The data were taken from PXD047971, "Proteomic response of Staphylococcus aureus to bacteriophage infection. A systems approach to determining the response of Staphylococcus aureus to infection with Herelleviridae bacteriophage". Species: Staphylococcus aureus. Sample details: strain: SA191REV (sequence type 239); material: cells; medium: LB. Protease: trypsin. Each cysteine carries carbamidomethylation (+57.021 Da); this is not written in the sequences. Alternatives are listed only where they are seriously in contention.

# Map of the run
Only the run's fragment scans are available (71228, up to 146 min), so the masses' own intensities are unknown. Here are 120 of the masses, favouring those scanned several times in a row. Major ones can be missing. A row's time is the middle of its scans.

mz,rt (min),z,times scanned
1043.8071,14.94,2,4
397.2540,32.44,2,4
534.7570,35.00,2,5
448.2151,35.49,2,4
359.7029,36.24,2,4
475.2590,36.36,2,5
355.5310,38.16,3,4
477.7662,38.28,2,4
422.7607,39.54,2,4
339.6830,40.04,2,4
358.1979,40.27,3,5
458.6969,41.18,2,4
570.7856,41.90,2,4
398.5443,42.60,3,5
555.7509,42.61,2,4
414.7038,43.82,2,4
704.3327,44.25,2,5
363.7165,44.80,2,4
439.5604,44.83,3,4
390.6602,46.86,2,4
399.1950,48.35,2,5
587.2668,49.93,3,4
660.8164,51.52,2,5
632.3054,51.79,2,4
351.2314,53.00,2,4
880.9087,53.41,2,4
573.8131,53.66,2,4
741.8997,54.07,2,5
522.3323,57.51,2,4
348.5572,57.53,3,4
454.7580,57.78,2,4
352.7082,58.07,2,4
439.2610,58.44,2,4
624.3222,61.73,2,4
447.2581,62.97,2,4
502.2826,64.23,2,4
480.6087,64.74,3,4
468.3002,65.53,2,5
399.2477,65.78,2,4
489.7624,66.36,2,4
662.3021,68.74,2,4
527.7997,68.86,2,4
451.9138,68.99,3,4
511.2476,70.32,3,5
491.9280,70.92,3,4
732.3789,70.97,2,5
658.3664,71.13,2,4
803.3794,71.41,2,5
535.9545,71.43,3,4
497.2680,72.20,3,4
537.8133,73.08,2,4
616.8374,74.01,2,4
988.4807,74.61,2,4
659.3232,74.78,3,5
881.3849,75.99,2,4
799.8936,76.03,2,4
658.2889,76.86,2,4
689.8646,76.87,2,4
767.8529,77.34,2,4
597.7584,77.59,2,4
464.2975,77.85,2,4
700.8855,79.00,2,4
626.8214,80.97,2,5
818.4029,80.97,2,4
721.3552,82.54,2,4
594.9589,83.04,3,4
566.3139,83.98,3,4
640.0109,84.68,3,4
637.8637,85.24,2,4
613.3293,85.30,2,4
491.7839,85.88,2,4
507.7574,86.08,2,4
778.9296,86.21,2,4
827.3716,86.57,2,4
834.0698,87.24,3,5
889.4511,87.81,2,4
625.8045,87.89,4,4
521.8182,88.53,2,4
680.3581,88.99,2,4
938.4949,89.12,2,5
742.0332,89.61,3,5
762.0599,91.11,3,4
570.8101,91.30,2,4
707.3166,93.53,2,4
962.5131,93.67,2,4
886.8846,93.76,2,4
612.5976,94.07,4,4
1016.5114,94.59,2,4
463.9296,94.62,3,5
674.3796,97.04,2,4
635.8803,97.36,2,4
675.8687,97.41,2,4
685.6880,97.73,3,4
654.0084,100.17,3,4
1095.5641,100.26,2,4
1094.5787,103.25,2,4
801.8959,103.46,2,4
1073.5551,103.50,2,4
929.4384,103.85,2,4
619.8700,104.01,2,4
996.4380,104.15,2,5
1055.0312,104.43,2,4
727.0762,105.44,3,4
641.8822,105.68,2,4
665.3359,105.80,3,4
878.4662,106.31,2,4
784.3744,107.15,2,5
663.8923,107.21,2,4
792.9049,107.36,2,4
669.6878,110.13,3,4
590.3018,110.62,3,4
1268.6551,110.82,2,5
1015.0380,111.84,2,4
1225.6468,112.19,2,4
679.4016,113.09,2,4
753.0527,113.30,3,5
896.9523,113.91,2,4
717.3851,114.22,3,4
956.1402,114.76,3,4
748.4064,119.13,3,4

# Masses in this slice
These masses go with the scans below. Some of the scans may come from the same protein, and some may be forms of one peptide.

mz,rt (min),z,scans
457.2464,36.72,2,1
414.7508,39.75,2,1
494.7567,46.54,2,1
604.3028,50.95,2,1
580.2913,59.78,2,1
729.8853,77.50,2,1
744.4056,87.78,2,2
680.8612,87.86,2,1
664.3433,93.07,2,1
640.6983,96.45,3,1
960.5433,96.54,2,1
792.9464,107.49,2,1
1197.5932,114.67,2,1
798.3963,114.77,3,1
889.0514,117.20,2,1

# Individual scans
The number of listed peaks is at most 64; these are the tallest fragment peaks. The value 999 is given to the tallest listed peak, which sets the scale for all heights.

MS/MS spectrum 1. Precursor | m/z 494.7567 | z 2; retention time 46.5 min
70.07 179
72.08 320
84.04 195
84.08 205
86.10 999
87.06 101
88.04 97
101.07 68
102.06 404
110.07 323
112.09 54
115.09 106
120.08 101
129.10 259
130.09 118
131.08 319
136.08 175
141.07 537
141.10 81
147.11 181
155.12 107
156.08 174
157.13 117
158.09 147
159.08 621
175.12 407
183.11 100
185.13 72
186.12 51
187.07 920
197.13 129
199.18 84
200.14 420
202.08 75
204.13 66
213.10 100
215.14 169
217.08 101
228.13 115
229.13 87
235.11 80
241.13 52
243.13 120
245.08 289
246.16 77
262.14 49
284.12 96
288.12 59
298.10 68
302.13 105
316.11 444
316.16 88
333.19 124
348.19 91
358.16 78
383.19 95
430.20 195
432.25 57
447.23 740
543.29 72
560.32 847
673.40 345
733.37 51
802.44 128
Putative peptide: ADELINSAR
P(correct): 99%
From: CDP-glycerol glycerophosphotransferase (AS572_09520, A0AAP7YTE9)
Assigned peaks:
84.04 imm. E-H2O
86.10 imm. L/I
87.06 imm. N
88.04 imm. D
102.06 imm. E
112.09 imm. R-NH3
158.09 y1-NH3
159.08 a2
175.12 y1
187.07 b2
200.14 IN-CO internal
202.08 NS internal
215.14 EL-CO internal
217.08 DE-CO internal
228.13 IN internal
229.13 y2-NH3
243.13 EL internal
245.08 DE internal
246.16 y2
288.12 a3
298.10 b3-H2O
316.11 b3
316.16 y3-NH3
333.19 y3
358.16 DEL internal
430.20 y4-NH3
447.23 y4
543.29 y5-NH3
560.32 y5
673.40 y6
802.44 y7

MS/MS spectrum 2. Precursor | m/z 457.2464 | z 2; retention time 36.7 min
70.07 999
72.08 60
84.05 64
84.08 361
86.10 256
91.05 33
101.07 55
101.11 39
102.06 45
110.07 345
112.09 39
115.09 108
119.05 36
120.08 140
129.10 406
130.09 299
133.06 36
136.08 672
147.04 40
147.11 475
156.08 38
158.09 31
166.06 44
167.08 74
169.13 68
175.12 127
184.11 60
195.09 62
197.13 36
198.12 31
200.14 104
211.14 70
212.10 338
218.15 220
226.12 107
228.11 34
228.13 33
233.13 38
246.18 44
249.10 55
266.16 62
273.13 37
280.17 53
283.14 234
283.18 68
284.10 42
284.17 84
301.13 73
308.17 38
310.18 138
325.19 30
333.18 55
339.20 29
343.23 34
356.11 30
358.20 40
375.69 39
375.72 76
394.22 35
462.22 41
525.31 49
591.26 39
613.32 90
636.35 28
Putative peptide: YPQIQHK
P(correct): 95%
From: CDP-glycerol glycerophosphotransferase (AS572_09520, A0AAP7YTE9)
Assigned peaks:
70.07 imm. P
84.05 imm. Q-NH3
84.08 imm. K-NH3
86.10 imm. L/I
101.07 imm. Q
101.11 imm. K
110.07 imm. H
129.10 y1-H2O
130.09 y1-NH3
136.08 imm. Y
147.11 y1
198.12 PQ-CO internal
226.12 PQ internal
233.13 a2
266.16 y2-H2O
284.17 y2
339.20 PQI internal
375.72 y6^2+
394.22 y3-H2O
525.31 y4
636.35 y5-NH3

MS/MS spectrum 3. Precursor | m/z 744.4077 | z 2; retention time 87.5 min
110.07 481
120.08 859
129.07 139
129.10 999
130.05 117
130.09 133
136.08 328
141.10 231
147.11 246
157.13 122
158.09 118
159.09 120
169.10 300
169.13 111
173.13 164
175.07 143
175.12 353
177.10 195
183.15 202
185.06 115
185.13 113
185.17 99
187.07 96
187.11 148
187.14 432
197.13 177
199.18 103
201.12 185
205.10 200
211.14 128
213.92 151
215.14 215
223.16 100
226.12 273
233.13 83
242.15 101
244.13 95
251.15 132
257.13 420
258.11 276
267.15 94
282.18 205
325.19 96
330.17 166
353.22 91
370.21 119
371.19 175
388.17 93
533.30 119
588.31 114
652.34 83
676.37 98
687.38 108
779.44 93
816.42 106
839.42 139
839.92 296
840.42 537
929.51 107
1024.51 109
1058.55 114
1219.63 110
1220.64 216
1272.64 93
Putative peptide: APLATSASIWETIK
P(correct): 45%
Also possible: APIATSASIWETIK (confidence 45%)
From: CDP-glycerol glycerophosphotransferase (AS572_09520, A0AAP7YTE9)
Assigned peaks (first sequence):
129.10 y1-H2O
130.09 y1-NH3
141.10 a2
147.11 y1
159.09 imm. W
169.10 b2
282.18 b3
353.22 b4
676.37 y5
929.51 y8-H2O

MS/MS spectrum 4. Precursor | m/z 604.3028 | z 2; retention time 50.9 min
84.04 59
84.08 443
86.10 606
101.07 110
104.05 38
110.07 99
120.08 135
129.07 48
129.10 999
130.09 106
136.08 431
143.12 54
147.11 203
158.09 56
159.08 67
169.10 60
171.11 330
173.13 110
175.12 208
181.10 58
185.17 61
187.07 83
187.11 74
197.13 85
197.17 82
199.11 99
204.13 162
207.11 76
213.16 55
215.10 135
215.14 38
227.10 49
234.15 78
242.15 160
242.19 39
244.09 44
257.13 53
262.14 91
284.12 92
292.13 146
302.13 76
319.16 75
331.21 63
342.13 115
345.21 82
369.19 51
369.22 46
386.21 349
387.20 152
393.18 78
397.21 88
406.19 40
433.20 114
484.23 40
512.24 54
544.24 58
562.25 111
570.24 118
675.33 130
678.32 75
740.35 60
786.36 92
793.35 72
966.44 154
Putative peptide: LTLSDISDESK
P(correct): 70%
From: Bacteriophage replication gene A protein (GPA) (SALFYP88_02452, A0A6N3ETP0), if the peptide is right
Assigned peaks:
84.04 imm. E-H2O
84.08 imm. K-NH3
86.10 imm. L/I
129.10 y1-H2O
130.09 y1-NH3
147.11 y1
197.13 b2-H2O
215.14 b2
234.15 y2
Another precursor seems to contribute: KIPEDLDYSK, 2+, precursor 604.31. Ions: b2 242.19, y3 397.21, y4 512.24, y6 740.35, y8 966.44

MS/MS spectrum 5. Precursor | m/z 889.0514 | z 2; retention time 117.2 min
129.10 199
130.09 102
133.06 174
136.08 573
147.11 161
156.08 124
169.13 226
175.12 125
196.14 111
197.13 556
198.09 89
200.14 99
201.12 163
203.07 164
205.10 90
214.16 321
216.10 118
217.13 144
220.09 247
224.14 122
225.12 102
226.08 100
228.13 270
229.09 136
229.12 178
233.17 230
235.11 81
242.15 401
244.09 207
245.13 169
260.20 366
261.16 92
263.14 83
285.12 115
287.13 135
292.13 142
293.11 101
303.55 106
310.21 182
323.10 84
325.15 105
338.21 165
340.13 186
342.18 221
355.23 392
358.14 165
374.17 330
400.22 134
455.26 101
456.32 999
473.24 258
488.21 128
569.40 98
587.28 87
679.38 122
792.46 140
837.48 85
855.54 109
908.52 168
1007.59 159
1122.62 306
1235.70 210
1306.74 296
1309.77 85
Putative peptide: QLLINNLISQAIPVIK
P(correct): 99%
From: CDP-glycerol glycerophosphotransferase (AS572_09520, A0AAP7YTE9)
Assigned peaks:
129.10 y1-H2O
130.09 y1-NH3
147.11 y1
214.16 a2
224.14 b2-H2O
225.12 b2-NH3
242.15 b2
260.20 y2
287.13 SQA internal
310.21 IPV internal
338.21 b3-NH3
342.18 INN internal
355.23 b3
400.22 ISQA internal
455.26 LINN internal
456.32 y4
569.40 y5
679.38 b6-NH3
792.46 b7-NH3
855.54 y8
1309.77 y12
Another precursor seems to contribute: ENNIAIDVAFTSLLTR, 2+, precursor 888.98. Ions: y1 175.12, b2 244.09, b3 358.14, y7 837.48, y8 908.52, y9 1007.59, y10 1122.62, y11 1235.70, y12 1306.74

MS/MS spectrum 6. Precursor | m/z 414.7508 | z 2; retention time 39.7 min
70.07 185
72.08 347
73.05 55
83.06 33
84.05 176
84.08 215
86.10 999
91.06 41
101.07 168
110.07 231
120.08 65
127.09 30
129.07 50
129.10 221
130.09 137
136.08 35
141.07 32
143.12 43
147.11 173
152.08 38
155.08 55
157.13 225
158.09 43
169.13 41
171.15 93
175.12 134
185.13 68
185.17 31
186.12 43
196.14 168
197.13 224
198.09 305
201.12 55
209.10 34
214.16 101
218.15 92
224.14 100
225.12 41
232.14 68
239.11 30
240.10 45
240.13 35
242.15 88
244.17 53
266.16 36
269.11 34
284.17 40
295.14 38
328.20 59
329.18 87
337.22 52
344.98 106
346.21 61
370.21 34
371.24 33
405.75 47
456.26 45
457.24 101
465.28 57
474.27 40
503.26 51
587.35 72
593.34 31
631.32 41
Putative peptide: QLLQQAK
P(correct): 99%
From: Cysteine desulfurase (JX572_08620, A0A898CRI8)
Assigned peaks:
84.05 imm. Q-NH3
84.08 imm. K-NH3
86.10 imm. L/I
101.07 a1
129.10 y1-H2O
130.09 y1-NH3
147.11 y1
201.12 y2-NH3
214.16 a2
218.15 y2
224.14 b2-H2O
225.12 b2-NH3
242.15 b2
328.20 y3-H2O
329.18 y3-NH3
337.22 b3-H2O
346.21 y3
370.21 LQQ internal
405.75 prec-H2O^2+
456.26 y4-H2O
457.24 y4-NH3
465.28 b4-H2O
474.27 y4
587.35 y5
593.34 b5-H2O

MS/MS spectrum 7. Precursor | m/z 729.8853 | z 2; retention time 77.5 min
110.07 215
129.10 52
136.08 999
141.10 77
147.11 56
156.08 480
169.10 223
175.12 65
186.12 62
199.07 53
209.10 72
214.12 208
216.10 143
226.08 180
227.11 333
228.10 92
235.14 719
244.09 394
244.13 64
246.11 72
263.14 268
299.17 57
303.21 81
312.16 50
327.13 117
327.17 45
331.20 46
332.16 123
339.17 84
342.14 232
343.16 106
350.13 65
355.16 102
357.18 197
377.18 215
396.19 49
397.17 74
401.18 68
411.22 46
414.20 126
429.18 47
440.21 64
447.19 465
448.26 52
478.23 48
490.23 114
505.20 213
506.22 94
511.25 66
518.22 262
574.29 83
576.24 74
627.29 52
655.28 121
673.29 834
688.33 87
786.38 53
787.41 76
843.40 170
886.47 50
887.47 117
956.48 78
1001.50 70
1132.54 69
Putative peptide: SGTVNLPNDIAMVK
P(correct): 60%
From: Cysteine desulfurase (JX572_08620, A0A898CRI8), if the peptide is right
Assigned peaks:
129.10 y1-H2O
147.11 y1
228.10 b3-H2O
246.11 b3
327.17 b4-H2O
448.26 y4
887.47 y8
Another precursor seems to contribute: GGVIMDVVNAEQAR, 2+, precursor 729.87. Ions: y1 175.12, b3 214.12, y6 688.33, y7 787.41, y8 886.47, b10 956.48, y9 1001.50, y10 1132.54

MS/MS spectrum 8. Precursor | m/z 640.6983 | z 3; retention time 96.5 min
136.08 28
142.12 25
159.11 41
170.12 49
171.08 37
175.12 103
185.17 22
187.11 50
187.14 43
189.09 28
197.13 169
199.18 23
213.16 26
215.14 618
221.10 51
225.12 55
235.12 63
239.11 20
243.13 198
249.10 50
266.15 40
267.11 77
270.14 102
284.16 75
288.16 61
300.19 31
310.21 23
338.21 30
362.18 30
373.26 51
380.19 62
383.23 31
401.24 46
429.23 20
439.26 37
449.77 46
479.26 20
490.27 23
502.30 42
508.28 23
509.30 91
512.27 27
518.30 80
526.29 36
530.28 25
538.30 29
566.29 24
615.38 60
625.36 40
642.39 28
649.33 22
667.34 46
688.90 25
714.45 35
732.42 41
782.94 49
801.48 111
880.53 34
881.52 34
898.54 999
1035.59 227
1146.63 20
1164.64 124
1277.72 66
Putative peptide: EIITSVLEHPSVLEVVR
P(correct): 65%
Also possible: EIITSVLEHPSVIEVVR (confidence 35%)
From: Cysteine desulfurase (JX572_08620, A0A898CRI8)
Assigned peaks (first sequence):
159.11 SV-CO internal
171.08 TS-H2O internal
175.12 y1
185.17 VL-CO internal
187.11 SV internal
189.09 TS internal
213.16 VL internal
215.14 a2
225.12 b2-H2O
235.12 HP internal
239.11 EH-CO internal
243.13 b2
249.10 EH-H2O internal
266.15 PSV-H2O internal
267.11 EH internal
270.14 TSV-H2O internal
284.16 PSV internal
288.16 TSV internal
300.19 SVL internal
338.21 b3-H2O
362.18 LEH-H2O internal
373.26 y3
380.19 LEH internal
401.24 ITSV internal
429.23 SVLE internal
439.26 b4-H2O
449.77 y8^2+
479.26 VLEH internal
502.30 y4
509.30 y9-H2O^2+
518.30 y9^2+
526.29 b5-H2O
615.38 y5
625.36 b6-H2O
688.90 y12^2+
714.45 y6
732.42 y13^2+
782.94 y14^2+
801.48 y7
880.53 y8-H2O
881.52 y8-NH3
898.54 y8
1035.59 y9
1146.63 y10-H2O
1164.64 y10
1277.72 y11

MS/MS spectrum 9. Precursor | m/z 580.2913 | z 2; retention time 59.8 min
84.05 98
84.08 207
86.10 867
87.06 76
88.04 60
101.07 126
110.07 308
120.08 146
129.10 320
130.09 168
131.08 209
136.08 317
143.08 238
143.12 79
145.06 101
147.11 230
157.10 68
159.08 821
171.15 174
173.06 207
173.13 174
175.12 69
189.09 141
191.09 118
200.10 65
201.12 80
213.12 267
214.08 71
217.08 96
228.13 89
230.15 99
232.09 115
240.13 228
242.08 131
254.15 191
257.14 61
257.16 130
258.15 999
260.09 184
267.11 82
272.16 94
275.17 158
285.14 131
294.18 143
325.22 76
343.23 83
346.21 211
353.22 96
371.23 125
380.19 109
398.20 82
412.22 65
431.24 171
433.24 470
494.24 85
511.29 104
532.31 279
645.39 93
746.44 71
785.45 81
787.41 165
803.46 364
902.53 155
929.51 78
Putative peptide: DGSINLEHFK
P(correct): 99%
From: Cysteine desulfurase (JX572_08620, A0A898CRI8)
Assigned peaks:
84.05 imm. E-H2O
84.08 imm. K-NH3
86.10 imm. L/I
87.06 imm. N
88.04 a1
110.07 imm. H
120.08 imm. F
129.10 y1-H2O
130.09 y1-NH3
145.06 a2
147.11 y1
173.06 b2
232.09 a3
242.08 b3-H2O
260.09 b3
294.18 y2
380.19 LEH internal
431.24 y3
494.24 NLEH internal
787.41 y6
Another precursor seems to contribute: TGVVGTIVSAQK, 2+, precursor 580.34. Ions: b2 159.08, b3 258.15, y2 275.17, y3 346.21, y4 433.24, y5 532.31, y6 645.39, y7 746.44, y8 803.46, y9 902.53

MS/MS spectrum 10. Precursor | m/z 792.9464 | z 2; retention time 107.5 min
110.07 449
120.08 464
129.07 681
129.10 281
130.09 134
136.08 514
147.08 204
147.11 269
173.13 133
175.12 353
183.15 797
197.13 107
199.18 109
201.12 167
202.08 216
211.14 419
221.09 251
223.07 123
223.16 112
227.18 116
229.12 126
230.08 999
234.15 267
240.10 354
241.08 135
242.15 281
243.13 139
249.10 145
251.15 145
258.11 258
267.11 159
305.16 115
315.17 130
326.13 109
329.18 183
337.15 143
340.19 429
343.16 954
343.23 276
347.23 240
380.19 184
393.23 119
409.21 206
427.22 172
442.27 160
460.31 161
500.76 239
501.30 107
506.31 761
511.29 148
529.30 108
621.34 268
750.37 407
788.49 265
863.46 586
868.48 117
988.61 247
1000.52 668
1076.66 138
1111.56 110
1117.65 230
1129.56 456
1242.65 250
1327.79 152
Putative peptide: EQPLESISQLILSK
P(correct): 99%
From: CDP-glycerol glycerophosphotransferase (AS572_09520, A0AAP7YTE9)
Assigned peaks:
129.10 y1-H2O
130.09 y1-NH3
147.11 y1
234.15 y2
240.10 b2-H2O
241.08 b2-NH3
258.11 b2
337.15 b3-H2O
347.23 y3
460.31 y4
788.49 y7
988.61 y9
1117.65 y10
1327.79 y12

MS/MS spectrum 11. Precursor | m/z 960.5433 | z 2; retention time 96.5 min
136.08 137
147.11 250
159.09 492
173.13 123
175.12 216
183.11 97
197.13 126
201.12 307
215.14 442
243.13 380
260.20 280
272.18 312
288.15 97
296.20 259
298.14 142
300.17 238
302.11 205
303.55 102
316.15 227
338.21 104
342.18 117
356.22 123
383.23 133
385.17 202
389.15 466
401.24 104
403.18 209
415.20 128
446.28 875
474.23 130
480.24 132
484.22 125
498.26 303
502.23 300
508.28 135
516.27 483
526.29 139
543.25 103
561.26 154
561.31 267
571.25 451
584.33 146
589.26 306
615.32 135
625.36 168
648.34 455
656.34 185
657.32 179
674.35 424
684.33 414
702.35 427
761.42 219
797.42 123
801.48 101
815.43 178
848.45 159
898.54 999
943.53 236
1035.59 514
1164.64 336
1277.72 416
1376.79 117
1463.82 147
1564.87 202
Putative peptide: EIITSVLEHPSVLEVVR
P(correct): 65%
Also possible: EIITSVLEHPSVIEVVR (confidence 35%)
From: Cysteine desulfurase (JX572_08620, A0A898CRI8)
Assigned peaks (first sequence):
175.12 y1
215.14 a2
243.13 b2
288.15 TSV internal
338.21 b3-H2O
356.22 b3
401.24 ITSV internal
526.29 b5-H2O
625.36 b6-H2O
801.48 y7
898.54 y8
1035.59 y9
1164.64 y10
1277.72 y11
1376.79 y12
1463.82 y13
1564.87 y14

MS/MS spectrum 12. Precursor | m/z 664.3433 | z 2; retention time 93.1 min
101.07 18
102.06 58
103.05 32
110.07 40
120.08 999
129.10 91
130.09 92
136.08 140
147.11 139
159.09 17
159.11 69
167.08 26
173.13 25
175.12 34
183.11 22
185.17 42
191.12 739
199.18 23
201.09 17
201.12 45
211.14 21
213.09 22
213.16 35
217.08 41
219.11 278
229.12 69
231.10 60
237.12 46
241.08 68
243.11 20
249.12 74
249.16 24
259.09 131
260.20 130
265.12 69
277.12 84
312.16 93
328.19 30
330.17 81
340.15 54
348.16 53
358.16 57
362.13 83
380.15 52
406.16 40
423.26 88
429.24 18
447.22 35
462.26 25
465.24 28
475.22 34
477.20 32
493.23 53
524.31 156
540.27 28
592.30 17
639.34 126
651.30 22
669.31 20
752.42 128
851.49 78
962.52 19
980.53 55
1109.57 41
Putative peptide: AFEEVLDTYLK
P(correct): 99%
From: Cysteine desulfurase (JX572_08620, A0A898CRI8)
Assigned peaks:
102.06 imm. E
120.08 imm. F
129.10 y1-H2O
130.09 y1-NH3
136.08 imm. Y
147.11 y1
185.17 VL-CO internal
191.12 a2
201.12 EV-CO internal
213.16 VL internal
217.08 DT internal
219.11 b2
229.12 EV internal
231.10 EE-CO internal
237.12 TY-CO internal
241.08 EE-H2O internal
249.12 FE-CO internal
259.09 EE internal
260.20 y2
265.12 TY internal
277.12 FE internal
312.16 LDT-H2O internal
328.19 VLD internal
330.17 LDT internal
340.15 EEV-H2O internal
348.16 b3
358.16 EEV internal
362.13 DTY-H2O internal
380.15 DTY internal
406.16 FEE internal
423.26 y3
429.24 VLDT internal
477.20 b4
493.23 LDTY internal
524.31 y4
639.34 y5
752.42 y6
851.49 y7
962.52 y8-H2O
980.53 y8
1109.57 y9

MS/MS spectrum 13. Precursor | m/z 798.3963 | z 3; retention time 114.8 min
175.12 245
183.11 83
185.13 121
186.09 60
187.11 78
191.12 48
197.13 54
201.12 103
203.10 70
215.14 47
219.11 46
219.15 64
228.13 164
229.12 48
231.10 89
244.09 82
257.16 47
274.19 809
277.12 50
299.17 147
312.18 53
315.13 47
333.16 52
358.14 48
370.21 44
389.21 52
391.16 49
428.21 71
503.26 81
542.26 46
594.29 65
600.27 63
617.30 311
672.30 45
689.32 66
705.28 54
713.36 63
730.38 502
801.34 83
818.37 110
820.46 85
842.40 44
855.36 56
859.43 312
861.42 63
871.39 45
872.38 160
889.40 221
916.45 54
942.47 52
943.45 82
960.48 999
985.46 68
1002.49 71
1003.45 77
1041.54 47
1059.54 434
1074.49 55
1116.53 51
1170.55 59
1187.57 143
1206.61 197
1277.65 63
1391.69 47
Putative peptide: IANENFEALNAFVTELNNDVR
P(correct): 99%
From: Cysteine desulfurase (JX572_08620, A0A898CRI8)
Assigned peaks:
175.12 y1
183.11 VT-H2O internal
185.13 b2
186.09 AN internal
191.12 AF-CO internal
201.12 VT internal
203.10 TE-CO internal
219.11 AF internal
228.13 LN internal
231.10 TE internal
244.09 NE internal
257.16 y2-NH3
274.19 y2
277.12 FE internal
299.17 b3
315.13 ANE internal
333.16 NAF internal
358.14 NEN internal
370.21 ALNA internal
389.21 y3
391.16 ENF internal
428.21 b4
503.26 y4
542.26 b5
600.27 y5-NH3
617.30 y5
672.30 b6-NH3
689.32 b6
713.36 y6-NH3
730.38 y6
801.34 b7-NH3
818.37 b7
842.40 y7-NH3
859.43 y7
871.39 b8-H2O
872.38 b8-NH3
889.40 b8
942.47 y8-H2O
943.45 y8-NH3
960.48 y8
985.46 b9-NH3
1002.49 b9
1041.54 y9-H2O
1059.54 y9
1116.53 b10
1170.55 b11-NH3
1187.57 b11
1206.61 y10
1277.65 y11
1391.69 y12

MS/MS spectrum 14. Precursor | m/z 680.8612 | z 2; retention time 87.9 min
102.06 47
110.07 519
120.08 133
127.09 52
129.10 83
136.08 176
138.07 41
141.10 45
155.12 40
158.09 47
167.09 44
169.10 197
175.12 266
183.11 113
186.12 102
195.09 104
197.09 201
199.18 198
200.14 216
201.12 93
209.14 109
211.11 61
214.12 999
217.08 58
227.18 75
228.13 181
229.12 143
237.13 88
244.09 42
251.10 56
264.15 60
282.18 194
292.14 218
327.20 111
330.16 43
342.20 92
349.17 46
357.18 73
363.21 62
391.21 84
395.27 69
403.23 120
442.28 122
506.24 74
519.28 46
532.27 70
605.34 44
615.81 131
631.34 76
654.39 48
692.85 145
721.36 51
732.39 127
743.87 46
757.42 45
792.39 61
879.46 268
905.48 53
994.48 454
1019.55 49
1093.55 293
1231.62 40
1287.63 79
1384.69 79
Putative peptide: LNEVLAAMGLSDK
P(correct): 90%
From: Cysteine desulfurase (JX572_08620, A0A898CRI8)
Assigned peaks:
102.06 imm. E
129.10 y1-H2O
200.14 a2
211.11 b2-NH3
228.13 b2
349.17 y3
357.18 b3
519.28 y5
615.81 y12-NH3^2+
721.36 y7
792.39 y8
905.48 y9

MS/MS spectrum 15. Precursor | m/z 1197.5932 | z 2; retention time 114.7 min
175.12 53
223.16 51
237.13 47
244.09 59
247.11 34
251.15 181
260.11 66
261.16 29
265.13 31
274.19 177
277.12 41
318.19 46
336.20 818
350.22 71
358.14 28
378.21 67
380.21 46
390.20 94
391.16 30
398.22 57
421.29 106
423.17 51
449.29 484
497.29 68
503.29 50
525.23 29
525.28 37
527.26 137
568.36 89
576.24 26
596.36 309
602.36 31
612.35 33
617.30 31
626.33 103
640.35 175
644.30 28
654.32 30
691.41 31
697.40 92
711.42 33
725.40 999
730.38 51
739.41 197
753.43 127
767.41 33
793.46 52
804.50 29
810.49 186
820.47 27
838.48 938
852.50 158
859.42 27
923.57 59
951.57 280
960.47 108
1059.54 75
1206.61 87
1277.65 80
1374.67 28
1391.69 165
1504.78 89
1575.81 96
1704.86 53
Putative peptide: IANENFEALNAFVTELNNDVR picked at isotope +1
P(correct): 90%
From: Cysteine desulfurase (JX572_08620, A0A898CRI8)
Assigned peaks:
175.12 y1
274.19 y2
525.23 b5-NH3
617.30 y5
730.38 y6
859.42 y7
960.47 y8
1059.54 y9
1206.61 y10
1277.65 y11
1374.67 y12-NH3
1391.69 y12
1504.78 y13
1575.81 y14
1704.86 y15

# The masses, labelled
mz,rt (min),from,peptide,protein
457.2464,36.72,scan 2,YPQIQHK,CDP-glycerol glycerophosphotransferase (A0AAP7YTE9)
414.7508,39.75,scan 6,QLLQQAK,Cysteine desulfurase (A0A898CRI8)
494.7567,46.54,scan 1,ADELINSAR,CDP-glycerol glycerophosphotransferase (A0AAP7YTE9)
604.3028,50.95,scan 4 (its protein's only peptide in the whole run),LTLSDISDESK (uncertain),"Bacteriophage replication gene A protein (GPA) (A0A6N3ETP0), if the peptide is right (rests on one peptide)"
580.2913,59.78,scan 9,DGSINLEHFK,Cysteine desulfurase (A0A898CRI8)
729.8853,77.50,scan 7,SGTVNLPNDIAMVK (uncertain),"Cysteine desulfurase (A0A898CRI8), if the peptide is right"
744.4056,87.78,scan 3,APLATSASIWETIK (I or L uncertain),CDP-glycerol glycerophosphotransferase (A0AAP7YTE9)
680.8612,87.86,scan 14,LNEVLAAMGLSDK,Cysteine desulfurase (A0A898CRI8)
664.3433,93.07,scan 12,AFEEVLDTYLK,Cysteine desulfurase (A0A898CRI8)
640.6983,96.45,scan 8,EIITSVLEHPSVLEVVR (I or L uncertain),Cysteine desulfurase (A0A898CRI8)
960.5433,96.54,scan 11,EIITSVLEHPSVLEVVR (I or L uncertain),Cysteine desulfurase (A0A898CRI8)
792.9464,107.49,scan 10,EQPLESISQLILSK,CDP-glycerol glycerophosphotransferase (A0AAP7YTE9)
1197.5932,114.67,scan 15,IANENFEALNAFVTELNNDVR picked at isotope +1,Cysteine desulfurase (A0A898CRI8)
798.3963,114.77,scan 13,IANENFEALNAFVTELNNDVR,Cysteine desulfurase (A0A898CRI8)
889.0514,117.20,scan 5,QLLINNLISQAIPVIK,CDP-glycerol glycerophosphotransferase (A0AAP7YTE9)

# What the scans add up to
- Scans 1, 2, 3, 5 and 10: 5 peptides of CDP-glycerol glycerophosphotransferase (AS572_09520, A0AAP7YTE9). These scans cover residues 138-151, 285-293 and 521-557 of its 562 residues.
- Scans 6, 8, 9, 11, 12, 13, 14 and 15: 6 peptides of Cysteine desulfurase (JX572_08620, A0A898CRI8). These scans cover residues 15-25, 46-52, 94-110, 128-137, 254-274 and 332-344 of its 382 residues. Scan 7 may belong here too.